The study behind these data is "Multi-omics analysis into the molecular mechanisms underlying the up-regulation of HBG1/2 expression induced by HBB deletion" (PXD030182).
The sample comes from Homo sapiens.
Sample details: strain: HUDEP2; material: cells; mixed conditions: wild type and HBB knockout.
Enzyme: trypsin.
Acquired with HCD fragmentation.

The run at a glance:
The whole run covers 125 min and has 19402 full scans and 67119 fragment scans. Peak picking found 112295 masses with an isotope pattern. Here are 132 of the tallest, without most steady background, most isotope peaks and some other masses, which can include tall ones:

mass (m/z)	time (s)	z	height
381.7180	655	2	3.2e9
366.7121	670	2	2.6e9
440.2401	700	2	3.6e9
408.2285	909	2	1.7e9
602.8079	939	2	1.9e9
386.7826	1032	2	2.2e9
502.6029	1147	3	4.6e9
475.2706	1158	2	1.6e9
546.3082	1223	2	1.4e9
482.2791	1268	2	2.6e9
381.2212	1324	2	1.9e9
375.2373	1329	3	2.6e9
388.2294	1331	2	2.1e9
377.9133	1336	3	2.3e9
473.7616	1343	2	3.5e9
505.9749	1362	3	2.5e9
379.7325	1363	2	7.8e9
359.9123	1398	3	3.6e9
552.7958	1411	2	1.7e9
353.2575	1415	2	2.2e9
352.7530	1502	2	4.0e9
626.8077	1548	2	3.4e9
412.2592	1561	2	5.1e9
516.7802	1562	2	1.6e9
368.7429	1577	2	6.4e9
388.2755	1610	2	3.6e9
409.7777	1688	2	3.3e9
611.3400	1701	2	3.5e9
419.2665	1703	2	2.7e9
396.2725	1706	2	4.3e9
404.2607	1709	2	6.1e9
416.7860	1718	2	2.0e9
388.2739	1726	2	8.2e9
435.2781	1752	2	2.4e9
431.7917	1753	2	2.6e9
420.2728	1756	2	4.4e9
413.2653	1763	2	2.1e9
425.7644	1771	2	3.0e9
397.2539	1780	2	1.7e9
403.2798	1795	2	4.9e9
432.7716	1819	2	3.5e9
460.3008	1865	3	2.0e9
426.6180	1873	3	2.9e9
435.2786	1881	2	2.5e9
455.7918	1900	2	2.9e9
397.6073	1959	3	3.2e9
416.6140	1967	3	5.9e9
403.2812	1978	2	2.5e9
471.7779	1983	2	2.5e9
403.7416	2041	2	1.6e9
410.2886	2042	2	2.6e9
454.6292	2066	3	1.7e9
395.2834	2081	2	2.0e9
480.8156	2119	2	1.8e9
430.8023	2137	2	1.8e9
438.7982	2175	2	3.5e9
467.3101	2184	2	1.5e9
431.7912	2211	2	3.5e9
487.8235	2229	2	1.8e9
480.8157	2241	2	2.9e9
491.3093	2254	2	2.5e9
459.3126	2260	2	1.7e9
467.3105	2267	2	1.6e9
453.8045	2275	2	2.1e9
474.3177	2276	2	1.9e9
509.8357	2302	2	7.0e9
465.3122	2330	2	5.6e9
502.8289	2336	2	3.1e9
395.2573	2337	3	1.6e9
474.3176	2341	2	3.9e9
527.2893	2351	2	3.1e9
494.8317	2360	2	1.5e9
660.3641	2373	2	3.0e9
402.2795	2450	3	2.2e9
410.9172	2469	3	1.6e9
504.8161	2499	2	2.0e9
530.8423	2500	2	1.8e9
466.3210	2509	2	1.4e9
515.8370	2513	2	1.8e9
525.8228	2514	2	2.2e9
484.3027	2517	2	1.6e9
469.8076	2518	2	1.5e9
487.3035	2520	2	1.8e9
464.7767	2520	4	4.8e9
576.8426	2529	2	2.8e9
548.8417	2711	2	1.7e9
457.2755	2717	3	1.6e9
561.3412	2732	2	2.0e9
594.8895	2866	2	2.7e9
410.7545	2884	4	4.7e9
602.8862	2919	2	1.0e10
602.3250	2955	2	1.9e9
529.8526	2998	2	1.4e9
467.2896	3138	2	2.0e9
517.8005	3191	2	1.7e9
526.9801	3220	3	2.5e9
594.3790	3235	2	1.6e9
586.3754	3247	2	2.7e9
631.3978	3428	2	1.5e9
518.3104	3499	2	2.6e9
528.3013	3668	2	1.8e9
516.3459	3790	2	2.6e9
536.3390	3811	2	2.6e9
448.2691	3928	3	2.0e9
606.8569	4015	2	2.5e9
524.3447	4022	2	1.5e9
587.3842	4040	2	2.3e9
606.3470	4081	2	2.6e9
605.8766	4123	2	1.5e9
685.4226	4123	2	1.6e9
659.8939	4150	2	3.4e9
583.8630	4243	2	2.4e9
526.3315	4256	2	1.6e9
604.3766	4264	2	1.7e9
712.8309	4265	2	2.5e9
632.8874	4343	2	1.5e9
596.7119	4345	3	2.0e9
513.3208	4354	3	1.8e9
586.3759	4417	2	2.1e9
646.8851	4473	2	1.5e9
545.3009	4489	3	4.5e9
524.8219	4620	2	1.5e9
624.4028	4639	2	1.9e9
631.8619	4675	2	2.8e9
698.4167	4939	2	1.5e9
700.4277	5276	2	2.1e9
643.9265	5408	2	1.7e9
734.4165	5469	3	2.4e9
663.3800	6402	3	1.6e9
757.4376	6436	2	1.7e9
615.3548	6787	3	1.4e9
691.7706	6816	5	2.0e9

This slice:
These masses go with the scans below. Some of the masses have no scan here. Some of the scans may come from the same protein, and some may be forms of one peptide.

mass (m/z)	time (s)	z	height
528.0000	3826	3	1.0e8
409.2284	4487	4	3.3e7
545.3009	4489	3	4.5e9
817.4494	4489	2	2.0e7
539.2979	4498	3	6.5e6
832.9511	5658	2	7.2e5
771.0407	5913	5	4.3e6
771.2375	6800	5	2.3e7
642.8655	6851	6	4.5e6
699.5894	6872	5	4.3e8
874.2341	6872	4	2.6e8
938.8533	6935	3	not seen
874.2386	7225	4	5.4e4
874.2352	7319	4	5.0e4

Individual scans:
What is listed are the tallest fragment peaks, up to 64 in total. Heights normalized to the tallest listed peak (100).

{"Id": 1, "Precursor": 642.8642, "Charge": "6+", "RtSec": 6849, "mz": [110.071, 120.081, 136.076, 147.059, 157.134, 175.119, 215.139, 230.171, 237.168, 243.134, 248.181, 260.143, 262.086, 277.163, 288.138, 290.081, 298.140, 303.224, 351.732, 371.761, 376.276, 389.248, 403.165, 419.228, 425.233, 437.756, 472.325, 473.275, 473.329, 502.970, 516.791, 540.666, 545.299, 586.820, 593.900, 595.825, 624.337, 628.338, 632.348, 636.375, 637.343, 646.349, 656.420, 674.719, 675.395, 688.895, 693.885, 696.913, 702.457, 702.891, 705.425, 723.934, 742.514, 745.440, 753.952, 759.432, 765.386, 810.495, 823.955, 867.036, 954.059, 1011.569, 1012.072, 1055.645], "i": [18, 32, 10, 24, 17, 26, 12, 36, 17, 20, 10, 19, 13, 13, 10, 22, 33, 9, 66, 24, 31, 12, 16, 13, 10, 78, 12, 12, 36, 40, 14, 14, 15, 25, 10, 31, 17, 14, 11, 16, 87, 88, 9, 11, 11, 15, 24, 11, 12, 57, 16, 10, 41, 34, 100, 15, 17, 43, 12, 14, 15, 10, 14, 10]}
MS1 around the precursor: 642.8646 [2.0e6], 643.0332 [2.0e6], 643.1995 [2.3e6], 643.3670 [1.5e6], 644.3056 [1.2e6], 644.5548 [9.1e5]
Interpretation: [+229.1629]-K[+229.1629]DGN[+0.9840]ASGTTLLEALDC[+71.0371]ILPPTRPTDK[+229.1629]PLR
Probability: 85%
Close rivals: none found
From: Elongation factor 1-alpha 1 (EEF1A1, P68104) (or a close relative)
Fragment matches: 175.119 -> y1, 215.139 -> int TL, 230.171 -> cleaved tag, 243.134 -> int LE, 260.143 -> int C[+71.0371]I-28, 262.086 -> int DC[+71.0371]-28, 288.138 -> int C[+71.0371]I, 290.081 -> int DC[+71.0371], 351.732 -> b2^2, 371.761 -> y4^2, 403.165 -> int LDC[+71.0371], 437.756 -> b4^2, 473.275 -> b5^2, 502.970 -> y11^3, 516.791 -> b6^2, 540.666 -> y12^3, 545.299 -> b7^2, 586.820 -> b8-18^2, 595.825 -> b8^2, 636.375 -> y14^3, 637.343 -> b9-18^2, 646.349 -> b9^2, 674.719 -> y15^3, 693.885 -> b10-18^2, 696.913 -> y10-17^2, 702.457 -> b2, 702.891 -> b10^2, 705.425 -> y10^2, 742.514 -> y4, 745.440 -> y11-17^2, 753.952 -> y11^2, 759.432 -> b11^2, 810.495 -> y12^2, 823.955 -> b12^2, 867.036 -> y13^2, 954.059 -> y14^2, 1011.569 -> y15^2, 1012.072 -> y15^2 isotope, 1055.645 -> y7

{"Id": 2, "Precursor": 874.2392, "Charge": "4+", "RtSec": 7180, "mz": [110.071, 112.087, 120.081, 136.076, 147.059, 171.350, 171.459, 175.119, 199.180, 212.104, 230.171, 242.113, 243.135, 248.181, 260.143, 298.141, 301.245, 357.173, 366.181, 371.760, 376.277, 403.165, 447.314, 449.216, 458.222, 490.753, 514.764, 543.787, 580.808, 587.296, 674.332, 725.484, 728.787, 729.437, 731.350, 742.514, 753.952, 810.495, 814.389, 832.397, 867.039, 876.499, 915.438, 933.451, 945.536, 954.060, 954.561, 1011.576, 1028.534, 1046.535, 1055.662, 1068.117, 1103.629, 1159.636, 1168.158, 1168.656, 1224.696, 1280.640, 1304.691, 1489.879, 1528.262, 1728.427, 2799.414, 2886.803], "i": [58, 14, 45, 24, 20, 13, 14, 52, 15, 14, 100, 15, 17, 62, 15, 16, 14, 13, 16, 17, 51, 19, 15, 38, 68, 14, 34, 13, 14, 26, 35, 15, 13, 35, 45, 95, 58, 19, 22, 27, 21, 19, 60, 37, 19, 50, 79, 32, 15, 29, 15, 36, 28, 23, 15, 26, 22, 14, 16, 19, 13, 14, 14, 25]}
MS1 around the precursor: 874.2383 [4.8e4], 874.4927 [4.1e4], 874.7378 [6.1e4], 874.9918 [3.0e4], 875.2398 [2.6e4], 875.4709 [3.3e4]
Compared with scan 1, this peptide measures about 358.21 Da lighter. Recurring here: scan 1's y1, y4, y4^2, y11^2, y12^2, y13^2, y14^2 and y15^2.
Interpretation: [+229.1629]-DGNASGTTLLEALDC[+71.0371]ILPPTRPTDK[+229.1629]PLR
Probability: 90%
Close rivals: none found
From: Elongation factor 1-alpha 1 (EEF1A1, P68104) (or a close relative)
Fragment matches: 112.087 -> imm. R-17, 175.119 -> y1, 230.171 -> cleaved tag, 243.135 -> int LE, 248.181 -> y4^3, 371.760 -> y4^2, 403.165 -> int LDC[+71.0371], 587.296 -> b4, 674.332 -> b5, 725.484 -> y4-17, 731.350 -> b6, 742.514 -> y4, 753.952 -> y11^2, 810.495 -> y12^2, 814.389 -> b7-18, 832.397 -> b7, 867.039 -> y13^2, 915.438 -> b8-18, 933.451 -> b8, 945.536 -> y14-17^2, 954.060 -> y14^2, 954.561 -> y14^2 isotope, 1011.576 -> y15^2, 1028.534 -> b9-18, 1046.535 -> b9, 1068.117 -> y16^2, 1103.629 -> y17^2, 1168.158 -> y18^2, 1168.656 -> y18^2 isotope, 1224.696 -> y19^2, 1489.879 -> y11-17

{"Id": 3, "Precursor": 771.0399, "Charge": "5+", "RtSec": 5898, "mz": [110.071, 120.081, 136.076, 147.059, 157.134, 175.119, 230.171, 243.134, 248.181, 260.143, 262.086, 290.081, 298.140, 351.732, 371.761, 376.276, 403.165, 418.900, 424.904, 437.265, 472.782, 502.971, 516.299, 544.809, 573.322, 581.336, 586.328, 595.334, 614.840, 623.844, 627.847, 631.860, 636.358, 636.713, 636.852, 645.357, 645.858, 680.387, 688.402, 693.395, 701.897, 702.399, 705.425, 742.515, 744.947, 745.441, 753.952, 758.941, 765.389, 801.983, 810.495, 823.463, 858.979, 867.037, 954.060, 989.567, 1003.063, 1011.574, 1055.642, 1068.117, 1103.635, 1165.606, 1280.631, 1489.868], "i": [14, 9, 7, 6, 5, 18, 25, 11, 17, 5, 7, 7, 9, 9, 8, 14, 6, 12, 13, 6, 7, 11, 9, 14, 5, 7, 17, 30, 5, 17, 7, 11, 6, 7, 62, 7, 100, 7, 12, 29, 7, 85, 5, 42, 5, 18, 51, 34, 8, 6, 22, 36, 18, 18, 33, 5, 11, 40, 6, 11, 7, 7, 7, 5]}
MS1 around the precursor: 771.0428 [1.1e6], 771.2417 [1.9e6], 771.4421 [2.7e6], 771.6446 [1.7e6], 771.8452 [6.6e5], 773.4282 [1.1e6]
Compared with scan 1, this peptide measures about 0.98 Da lighter. The peaks in common include scan 1's y7, y10^2, y11^2, y11^3, y12^2, y13^2, y14^2 and y15^2. Moved by the same mass, divided by the ion's charge: scan 1's b4^2 to 437.265, b5^2 to 472.782, b6^2 to 516.299, b7^2 to 544.809, b8^2 to 595.334.
Interpretation: [+229.1629]-K[+229.1629]DGNASGTTLLEALDC[+71.0371]ILPPTRPTDK[+229.1629]PLR
Probability: 90%
Close rivals: none found
From: Elongation factor 1-alpha 1 (EEF1A1, P68104) (or a close relative)
Fragment matches: 175.119 -> y1, 230.171 -> cleaved tag, 243.134 -> int LE, 262.086 -> int DC[+71.0371]-28, 290.081 -> int DC[+71.0371], 351.732 -> b2^2, 371.761 -> y4^2, 403.165 -> int LDC[+71.0371], 437.265 -> b4^2, 472.782 -> b5^2, 502.971 -> y11^3, 516.299 -> b6^2, 544.809 -> b7^2, 586.328 -> b8-18^2, 595.334 -> b8^2, 636.852 -> b9-18^2, 645.858 -> b9^2, 693.395 -> b10-18^2, 702.399 -> b10^2, 705.425 -> y10^2, 742.515 -> y4, 744.947 -> y11-18^2, 745.441 -> y11-17^2, 753.952 -> y11^2, 758.941 -> b11^2, 801.983 -> y12-17^2, 810.495 -> y12^2, 823.463 -> b12^2, 858.979 -> b13^2, 867.037 -> y13^2, 954.060 -> y14^2, 1003.063 -> y15-17^2, 1011.574 -> y15^2, 1055.642 -> y7, 1068.117 -> y16^2, 1103.635 -> y17^2, 1489.868 -> y11-17

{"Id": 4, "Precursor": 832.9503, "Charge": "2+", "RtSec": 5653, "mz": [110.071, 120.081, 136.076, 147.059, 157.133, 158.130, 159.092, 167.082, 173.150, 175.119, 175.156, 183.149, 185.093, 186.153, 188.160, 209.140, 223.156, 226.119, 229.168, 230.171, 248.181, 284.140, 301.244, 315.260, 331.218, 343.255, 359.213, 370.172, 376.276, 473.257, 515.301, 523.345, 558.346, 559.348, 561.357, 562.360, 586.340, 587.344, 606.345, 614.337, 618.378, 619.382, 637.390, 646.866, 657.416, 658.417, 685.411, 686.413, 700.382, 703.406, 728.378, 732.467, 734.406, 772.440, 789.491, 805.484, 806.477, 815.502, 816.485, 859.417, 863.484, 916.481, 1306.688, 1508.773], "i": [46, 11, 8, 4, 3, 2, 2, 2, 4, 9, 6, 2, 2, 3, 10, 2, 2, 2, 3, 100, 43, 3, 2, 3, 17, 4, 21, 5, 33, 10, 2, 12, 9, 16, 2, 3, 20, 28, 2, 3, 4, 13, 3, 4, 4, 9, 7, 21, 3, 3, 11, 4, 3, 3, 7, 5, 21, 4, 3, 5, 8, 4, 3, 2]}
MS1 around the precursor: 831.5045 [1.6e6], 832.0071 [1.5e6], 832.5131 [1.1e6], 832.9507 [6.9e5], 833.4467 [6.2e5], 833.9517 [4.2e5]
Interpretation: (tmt)-EPSANMPWFK(tmt)
Probability: 99%
Close rivals: none found
From: Elongation factor 1-alpha 1 (EEF1A1, P68104) (or a close relative)
Fragment matches: 120.081 -> imm. F, 159.092 -> imm. W, 230.171 -> cleaved tag, 331.218 -> a1, 359.213 -> b1, 370.172 -> int PSAN, 376.276 -> y1, 515.301 -> a3, 523.345 -> y2, 586.340 -> a4, 614.337 -> b4, 700.382 -> a5, 728.378 -> b5, 806.477 -> y4, 859.417 -> b6, 1306.688 -> y9

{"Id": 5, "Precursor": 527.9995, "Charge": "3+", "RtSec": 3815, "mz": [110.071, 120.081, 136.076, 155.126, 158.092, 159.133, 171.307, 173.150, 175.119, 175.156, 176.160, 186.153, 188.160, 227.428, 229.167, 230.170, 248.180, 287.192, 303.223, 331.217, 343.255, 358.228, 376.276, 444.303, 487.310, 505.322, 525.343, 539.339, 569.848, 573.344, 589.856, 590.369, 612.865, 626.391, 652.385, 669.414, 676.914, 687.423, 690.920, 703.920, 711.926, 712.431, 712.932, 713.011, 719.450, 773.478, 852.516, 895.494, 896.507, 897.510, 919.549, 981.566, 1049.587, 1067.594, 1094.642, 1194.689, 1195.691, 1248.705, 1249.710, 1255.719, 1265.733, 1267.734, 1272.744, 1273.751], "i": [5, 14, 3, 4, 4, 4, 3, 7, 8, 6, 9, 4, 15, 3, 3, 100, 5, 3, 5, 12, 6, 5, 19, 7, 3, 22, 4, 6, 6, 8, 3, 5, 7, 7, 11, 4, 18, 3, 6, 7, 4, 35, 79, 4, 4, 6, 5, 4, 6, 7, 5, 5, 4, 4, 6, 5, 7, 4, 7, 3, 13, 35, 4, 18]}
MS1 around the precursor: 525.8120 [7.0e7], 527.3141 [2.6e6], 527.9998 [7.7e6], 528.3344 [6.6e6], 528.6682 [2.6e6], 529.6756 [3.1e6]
Interpretation: (tmt)-TIEK(tmt)FEK(tmt)
Probability: 99%
Close rivals: none found
From: Elongation factor 1-alpha 1 (EEF1A1, P68104) (or a close relative)
Fragment matches: 120.081 -> imm. F, 230.170 -> cleaved tag, 303.223 -> a1, 331.217 -> b1, 376.276 -> y1, 444.303 -> b2, 487.310 -> y2-18, 505.322 -> y2, 539.339 -> b5^2, 569.848 -> y5^2, 573.344 -> b3, 626.391 -> y6^2, 652.385 -> y3

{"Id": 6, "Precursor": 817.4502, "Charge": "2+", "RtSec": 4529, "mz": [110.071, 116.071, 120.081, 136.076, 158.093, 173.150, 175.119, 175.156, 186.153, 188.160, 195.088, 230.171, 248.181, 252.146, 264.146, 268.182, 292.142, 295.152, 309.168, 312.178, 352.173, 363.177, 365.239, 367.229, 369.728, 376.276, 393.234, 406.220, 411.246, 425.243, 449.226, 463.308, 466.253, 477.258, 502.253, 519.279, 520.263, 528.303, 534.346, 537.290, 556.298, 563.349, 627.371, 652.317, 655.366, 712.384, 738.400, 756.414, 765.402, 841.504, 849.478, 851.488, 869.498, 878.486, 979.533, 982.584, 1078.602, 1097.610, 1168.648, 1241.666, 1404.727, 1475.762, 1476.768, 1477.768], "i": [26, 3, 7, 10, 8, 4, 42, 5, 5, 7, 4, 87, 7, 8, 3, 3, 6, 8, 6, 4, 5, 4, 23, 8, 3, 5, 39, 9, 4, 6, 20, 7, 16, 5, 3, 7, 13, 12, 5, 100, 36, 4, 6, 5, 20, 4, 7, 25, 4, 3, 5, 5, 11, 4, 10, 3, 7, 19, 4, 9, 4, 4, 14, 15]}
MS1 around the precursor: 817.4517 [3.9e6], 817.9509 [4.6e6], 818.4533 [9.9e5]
Interpretation: (tmt)-YYVTIIDAPGHR
Probability: 99%
Close rivals: none found
From: Elongation factor 1-alpha 1 (EEF1A1, P68104) (or a close relative)
Fragment matches: 110.071 -> imm. H, 136.076 -> imm. Y, 158.093 -> y1-17, 175.119 -> y1, 195.088 -> int GH, 230.171 -> cleaved tag, 292.142 -> int PGH, 295.152 -> y2-17, 312.178 -> y2, 352.173 -> y3-17, 363.177 -> int APGH, 365.239 -> a1, 393.234 -> b1, 449.226 -> y4-17, 466.253 -> y4, 520.263 -> y5-17, 528.303 -> a2, 537.290 -> y5, 556.298 -> b2, 627.371 -> a3, 652.317 -> y6, 655.366 -> b3, 738.400 -> b4-18, 756.414 -> b4, 765.402 -> y7, 841.504 -> a5, 851.488 -> b5-18, 869.498 -> b5, 878.486 -> y8, 979.533 -> y9, 982.584 -> b6, 1078.602 -> y10, 1097.610 -> b7, 1168.648 -> b8, 1241.666 -> y11

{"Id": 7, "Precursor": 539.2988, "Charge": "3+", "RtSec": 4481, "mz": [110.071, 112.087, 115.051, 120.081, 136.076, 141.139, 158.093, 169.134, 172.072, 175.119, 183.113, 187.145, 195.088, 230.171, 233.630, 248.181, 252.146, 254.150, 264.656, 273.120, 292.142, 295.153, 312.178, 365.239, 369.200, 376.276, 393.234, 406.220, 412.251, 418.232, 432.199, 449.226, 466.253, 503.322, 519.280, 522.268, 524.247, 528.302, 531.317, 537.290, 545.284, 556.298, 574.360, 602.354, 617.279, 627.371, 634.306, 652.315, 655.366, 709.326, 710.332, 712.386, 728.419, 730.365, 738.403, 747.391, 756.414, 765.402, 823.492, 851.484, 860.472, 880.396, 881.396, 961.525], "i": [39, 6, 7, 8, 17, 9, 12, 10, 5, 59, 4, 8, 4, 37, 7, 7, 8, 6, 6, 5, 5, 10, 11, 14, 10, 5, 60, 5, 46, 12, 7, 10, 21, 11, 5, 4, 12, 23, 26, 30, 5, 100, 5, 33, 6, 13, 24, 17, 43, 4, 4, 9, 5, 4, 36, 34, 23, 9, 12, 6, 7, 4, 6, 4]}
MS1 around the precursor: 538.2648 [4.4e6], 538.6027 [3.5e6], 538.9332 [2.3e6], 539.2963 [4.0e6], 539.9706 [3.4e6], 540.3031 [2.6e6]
Interpretation: none found

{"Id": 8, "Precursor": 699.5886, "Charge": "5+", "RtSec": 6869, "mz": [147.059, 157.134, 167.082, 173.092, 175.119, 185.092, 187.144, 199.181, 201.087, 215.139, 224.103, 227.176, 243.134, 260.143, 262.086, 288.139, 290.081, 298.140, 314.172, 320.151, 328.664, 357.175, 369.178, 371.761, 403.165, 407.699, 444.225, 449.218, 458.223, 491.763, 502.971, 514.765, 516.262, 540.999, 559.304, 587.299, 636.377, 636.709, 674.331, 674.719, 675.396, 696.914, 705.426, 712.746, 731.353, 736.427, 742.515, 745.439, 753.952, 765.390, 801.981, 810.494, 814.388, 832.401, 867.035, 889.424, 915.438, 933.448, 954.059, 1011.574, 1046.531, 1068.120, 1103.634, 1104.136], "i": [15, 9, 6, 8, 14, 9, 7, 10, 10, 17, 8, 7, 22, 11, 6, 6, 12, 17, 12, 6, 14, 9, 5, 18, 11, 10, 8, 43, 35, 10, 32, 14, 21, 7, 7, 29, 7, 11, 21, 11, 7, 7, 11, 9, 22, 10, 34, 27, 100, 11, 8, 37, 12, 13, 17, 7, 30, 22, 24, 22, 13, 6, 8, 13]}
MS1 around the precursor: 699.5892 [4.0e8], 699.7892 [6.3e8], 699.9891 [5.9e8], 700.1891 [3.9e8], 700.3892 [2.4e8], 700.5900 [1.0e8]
The same neutral mass as scan 2, at another charge, but 5 min earlier. The peaks in common include scan 2's y4^2, y11^2, y12^2, y13^2, y14^2, y15^2, y16^2 and y17^2.
Interpretation: [+229.1629]-DGNASGTTLLEALDC[+71.0371]ILPPTRPTDK[+229.1629]PLR
Probability: 90%
Close rivals: none found
From: Elongation factor 1-alpha 1 (EEF1A1, P68104) (or a close relative)
Fragment matches: 173.092 -> int EA-28, 175.119 -> y1, 187.144 -> int TL-28, 199.181 -> int LL-28, 201.087 -> int EA, 215.139 -> int TL, 227.176 -> int LL, 243.134 -> int LE, 260.143 -> int C[+71.0371]I-28, 262.086 -> int DC[+71.0371]-28, 288.139 -> int C[+71.0371]I, 290.081 -> int DC[+71.0371], 314.172 -> int LEA, 371.761 -> y4^2, 403.165 -> int LDC[+71.0371], 502.971 -> y11^3, 516.262 -> b3, 559.304 -> a4, 587.299 -> b4, 636.377 -> y14^3, 636.709 -> y14^3 isotope, 674.331 -> b5, 674.719 -> y15^3, 696.914 -> y10-17^2, 705.426 -> y10^2, 731.353 -> b6, 742.515 -> y4, 745.439 -> y11-17^2, 753.952 -> y11^2, 801.981 -> y12-17^2, 810.494 -> y12^2, 814.388 -> b7-18, 832.401 -> b7, 867.035 -> y13^2, 915.438 -> b8-18, 933.448 -> b8, 954.059 -> y14^2, 1011.574 -> y15^2, 1046.531 -> b9, 1068.120 -> y16^2, 1103.634 -> y17^2, 1104.136 -> y17^2 isotope

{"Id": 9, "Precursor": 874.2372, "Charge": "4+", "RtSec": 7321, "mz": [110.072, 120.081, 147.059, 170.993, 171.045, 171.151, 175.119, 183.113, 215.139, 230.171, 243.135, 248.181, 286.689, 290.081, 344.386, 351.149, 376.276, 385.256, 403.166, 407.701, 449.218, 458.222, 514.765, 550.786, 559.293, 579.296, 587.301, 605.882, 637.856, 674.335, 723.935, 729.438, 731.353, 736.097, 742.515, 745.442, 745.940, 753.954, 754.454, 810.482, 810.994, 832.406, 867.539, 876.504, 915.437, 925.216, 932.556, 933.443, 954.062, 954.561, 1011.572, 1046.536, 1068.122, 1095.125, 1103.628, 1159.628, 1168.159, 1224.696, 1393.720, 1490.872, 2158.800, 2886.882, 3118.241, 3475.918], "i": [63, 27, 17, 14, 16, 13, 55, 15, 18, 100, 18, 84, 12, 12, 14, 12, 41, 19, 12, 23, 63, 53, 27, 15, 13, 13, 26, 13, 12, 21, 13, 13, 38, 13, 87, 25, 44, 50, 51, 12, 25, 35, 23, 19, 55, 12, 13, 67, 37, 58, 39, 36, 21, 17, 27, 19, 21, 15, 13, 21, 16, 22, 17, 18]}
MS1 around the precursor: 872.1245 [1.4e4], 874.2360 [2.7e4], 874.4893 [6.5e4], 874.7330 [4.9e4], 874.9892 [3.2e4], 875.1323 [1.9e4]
The same precursor as scan 2, but 2 min later. Recurring here: scan 2's y11^2, y12^2, y14^2, y15^2, y16^2, y17^2, y18^2 and y19^2.
Interpretation: [+229.1629]-DGNASGTTLLEALDC[+71.0371]ILPPTRPTDK[+229.1629]PLR
Probability: 90%
Close rivals: none found
From: Elongation factor 1-alpha 1 (EEF1A1, P68104) (or a close relative)
Fragment matches: 175.119 -> y1, 215.139 -> int TL, 230.171 -> cleaved tag, 243.135 -> int LE, 248.181 -> y4^3, 290.081 -> int DC[+71.0371], 385.256 -> y3, 403.166 -> int LDC[+71.0371], 587.301 -> b4, 674.335 -> b5, 731.353 -> b6, 736.097 -> y17^3, 742.515 -> y4, 745.442 -> y11-17^2, 745.940 -> y11-17^2 isotope, 753.954 -> y11^2, 754.454 -> y11^2 isotope, 810.482 -> y12^2, 832.406 -> b7, 915.437 -> b8-18, 933.443 -> b8, 954.062 -> y14^2, 954.561 -> y14^2 isotope, 1011.572 -> y15^2, 1046.536 -> b9, 1068.122 -> y16^2, 1095.125 -> y17-17^2, 1103.628 -> y17^2, 1159.628 -> b10, 1168.159 -> y18^2, 1224.696 -> y19^2

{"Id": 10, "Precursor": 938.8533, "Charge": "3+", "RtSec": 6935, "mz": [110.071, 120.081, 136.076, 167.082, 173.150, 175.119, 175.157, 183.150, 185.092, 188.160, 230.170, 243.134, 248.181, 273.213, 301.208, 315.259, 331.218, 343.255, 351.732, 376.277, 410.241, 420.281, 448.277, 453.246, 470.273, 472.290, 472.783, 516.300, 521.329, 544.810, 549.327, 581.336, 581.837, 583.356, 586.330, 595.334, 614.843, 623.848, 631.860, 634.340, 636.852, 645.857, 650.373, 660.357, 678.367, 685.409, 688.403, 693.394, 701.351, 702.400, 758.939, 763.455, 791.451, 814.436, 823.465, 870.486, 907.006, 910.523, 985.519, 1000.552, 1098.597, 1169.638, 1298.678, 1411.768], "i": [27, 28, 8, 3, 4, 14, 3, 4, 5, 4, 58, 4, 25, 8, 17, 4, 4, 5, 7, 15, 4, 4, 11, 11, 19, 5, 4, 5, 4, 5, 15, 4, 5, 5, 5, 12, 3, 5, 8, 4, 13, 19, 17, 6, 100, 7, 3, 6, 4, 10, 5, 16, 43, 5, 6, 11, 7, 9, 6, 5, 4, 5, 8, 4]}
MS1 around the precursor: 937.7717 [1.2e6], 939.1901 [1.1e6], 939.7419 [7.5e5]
Relative to scan 3, the neutral mass is about 1036.63 Da lighter. Shared peaks include scan 3's b6^2, b7^2, b8^2, b9^2, b10^2, b11^2, b12^2 and y1.
Interpretation: [+229.1629]-K[+229.1629]DGNASGTTLLEALDC[+71.0371]ILPPTR
Probability: 90%
Close rivals: none found
From: Elongation factor 1-alpha 1 (EEF1A1, P68104) (or a close relative)
Fragment matches: 175.119 -> y1, 230.170 -> cleaved tag, 351.732 -> b2^2, 453.246 -> y4-17, 470.273 -> y4, 472.783 -> b5^2, 516.300 -> b6^2, 544.810 -> b7^2, 583.356 -> y5, 586.330 -> b8-18^2, 595.334 -> b8^2, 636.852 -> b9-18^2, 645.857 -> b9^2, 693.394 -> b10-18^2, 702.400 -> b10^2, 758.939 -> b11^2, 823.465 -> b12^2, 870.486 -> y7, 907.006 -> b14-17^2, 985.519 -> y8, 1098.597 -> y9, 1169.638 -> y10, 1298.678 -> y11, 1411.768 -> y12

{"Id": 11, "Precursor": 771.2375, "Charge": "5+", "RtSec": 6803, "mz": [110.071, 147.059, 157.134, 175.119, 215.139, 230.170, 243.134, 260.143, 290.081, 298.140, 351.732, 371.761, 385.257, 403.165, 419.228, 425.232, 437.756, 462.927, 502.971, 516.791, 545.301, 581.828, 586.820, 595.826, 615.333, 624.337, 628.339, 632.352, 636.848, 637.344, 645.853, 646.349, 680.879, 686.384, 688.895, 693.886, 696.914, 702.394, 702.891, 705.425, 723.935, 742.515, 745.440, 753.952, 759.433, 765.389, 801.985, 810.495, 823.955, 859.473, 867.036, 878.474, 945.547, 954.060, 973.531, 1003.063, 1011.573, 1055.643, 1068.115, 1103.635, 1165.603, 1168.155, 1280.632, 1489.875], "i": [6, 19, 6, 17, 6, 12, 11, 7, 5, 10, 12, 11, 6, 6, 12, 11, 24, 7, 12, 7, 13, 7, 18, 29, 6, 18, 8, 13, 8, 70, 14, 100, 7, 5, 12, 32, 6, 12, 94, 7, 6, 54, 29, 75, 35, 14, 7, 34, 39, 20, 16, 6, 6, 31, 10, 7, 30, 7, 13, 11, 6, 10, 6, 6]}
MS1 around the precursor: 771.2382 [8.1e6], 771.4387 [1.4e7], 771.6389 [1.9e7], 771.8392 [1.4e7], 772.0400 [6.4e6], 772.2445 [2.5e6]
The same neutral mass as scan 1, at another charge. The peaks in common include scan 1's y7, y10^2, y11^2, y11^3, y12^2, y13^2, y14^2 and y15^2.
Interpretation: [+229.1629]-K[+229.1629]DGN[+0.9840]ASGTTLLEALDC[+71.0371]ILPPTRPTDK[+229.1629]PLR
Probability: 85%
Close rivals: none found
From: Elongation factor 1-alpha 1 (EEF1A1, P68104) (or a close relative)
Fragment matches: 175.119 -> y1, 215.139 -> int TL, 230.170 -> cleaved tag, 243.134 -> int LE, 290.081 -> int DC[+71.0371], 351.732 -> b2^2, 371.761 -> y4^2, 385.257 -> y3, 403.165 -> int LDC[+71.0371], 437.756 -> b4^2, 502.971 -> y11^3, 516.791 -> b6^2, 545.301 -> b7^2, 586.820 -> b8-18^2, 595.826 -> b8^2, 637.344 -> b9-18^2, 646.349 -> b9^2, 693.886 -> b10-18^2, 696.914 -> y10-17^2, 702.891 -> b10^2, 705.425 -> y10^2, 742.515 -> y4, 745.440 -> y11-17^2, 753.952 -> y11^2, 759.433 -> b11^2, 801.985 -> y12-17^2, 810.495 -> y12^2, 823.955 -> b12^2, 859.473 -> b13^2, 867.036 -> y13^2, 945.547 -> b5, 954.060 -> y14^2, 973.531 -> b15^2, 1003.063 -> y15-17^2, 1011.573 -> y15^2, 1055.643 -> y7, 1068.115 -> y16^2, 1103.635 -> y17^2, 1168.155 -> y18^2, 1489.875 -> y11-17

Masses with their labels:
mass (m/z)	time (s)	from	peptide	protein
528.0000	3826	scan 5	(tmt)-TIEK(tmt)FEK(tmt)	EEF1A1 (or a close relative)
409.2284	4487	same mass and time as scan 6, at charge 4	(tmt)-YYVTIIDAPGHR	EEF1A1 (or a close relative)
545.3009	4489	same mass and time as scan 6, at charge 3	(tmt)-YYVTIIDAPGHR	EEF1A1 (or a close relative)
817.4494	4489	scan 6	(tmt)-YYVTIIDAPGHR	EEF1A1 (or a close relative)
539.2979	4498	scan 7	unknown	-
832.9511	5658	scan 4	(tmt)-EPSANMPWFK(tmt)	EEF1A1 (or a close relative)
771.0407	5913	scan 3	[+229.1629]-K[+229.1629]DGNASGTTLLEALDC[+71.0371]ILPPTRPTDK[+229.1629]PLR	EEF1A1 (or a close relative)
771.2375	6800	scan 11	[+229.1629]-K[+229.1629]DGN[+0.9840]ASGTTLLEALDC[+71.0371]ILPPTRPTDK[+229.1629]PLR	EEF1A1 (or a close relative)
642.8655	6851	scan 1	[+229.1629]-K[+229.1629]DGN[+0.9840]ASGTTLLEALDC[+71.0371]ILPPTRPTDK[+229.1629]PLR	EEF1A1 (or a close relative)
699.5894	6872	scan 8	[+229.1629]-DGNASGTTLLEALDC[+71.0371]ILPPTRPTDK[+229.1629]PLR	EEF1A1 (or a close relative)
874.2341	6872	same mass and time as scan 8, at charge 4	[+229.1629]-DGNASGTTLLEALDC[+71.0371]ILPPTRPTDK[+229.1629]PLR	EEF1A1 (or a close relative)
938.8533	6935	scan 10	[+229.1629]-K[+229.1629]DGNASGTTLLEALDC[+71.0371]ILPPTR	EEF1A1 (or a close relative)
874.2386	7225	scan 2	[+229.1629]-DGNASGTTLLEALDC[+71.0371]ILPPTRPTDK[+229.1629]PLR	EEF1A1 (or a close relative)
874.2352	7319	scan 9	[+229.1629]-DGNASGTTLLEALDC[+71.0371]ILPPTRPTDK[+229.1629]PLR	EEF1A1 (or a close relative)

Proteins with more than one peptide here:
- Scans 1, 2, 3, 4, 5, 6, 8, 9, 10 and 11: 6 peptides of Elongation factor 1-alpha 1 (EEF1A1, P68104). These scans cover residues 38-44, 85-96, 203-212 and 219-247 of its 462 residues. Each could also come from a close relative.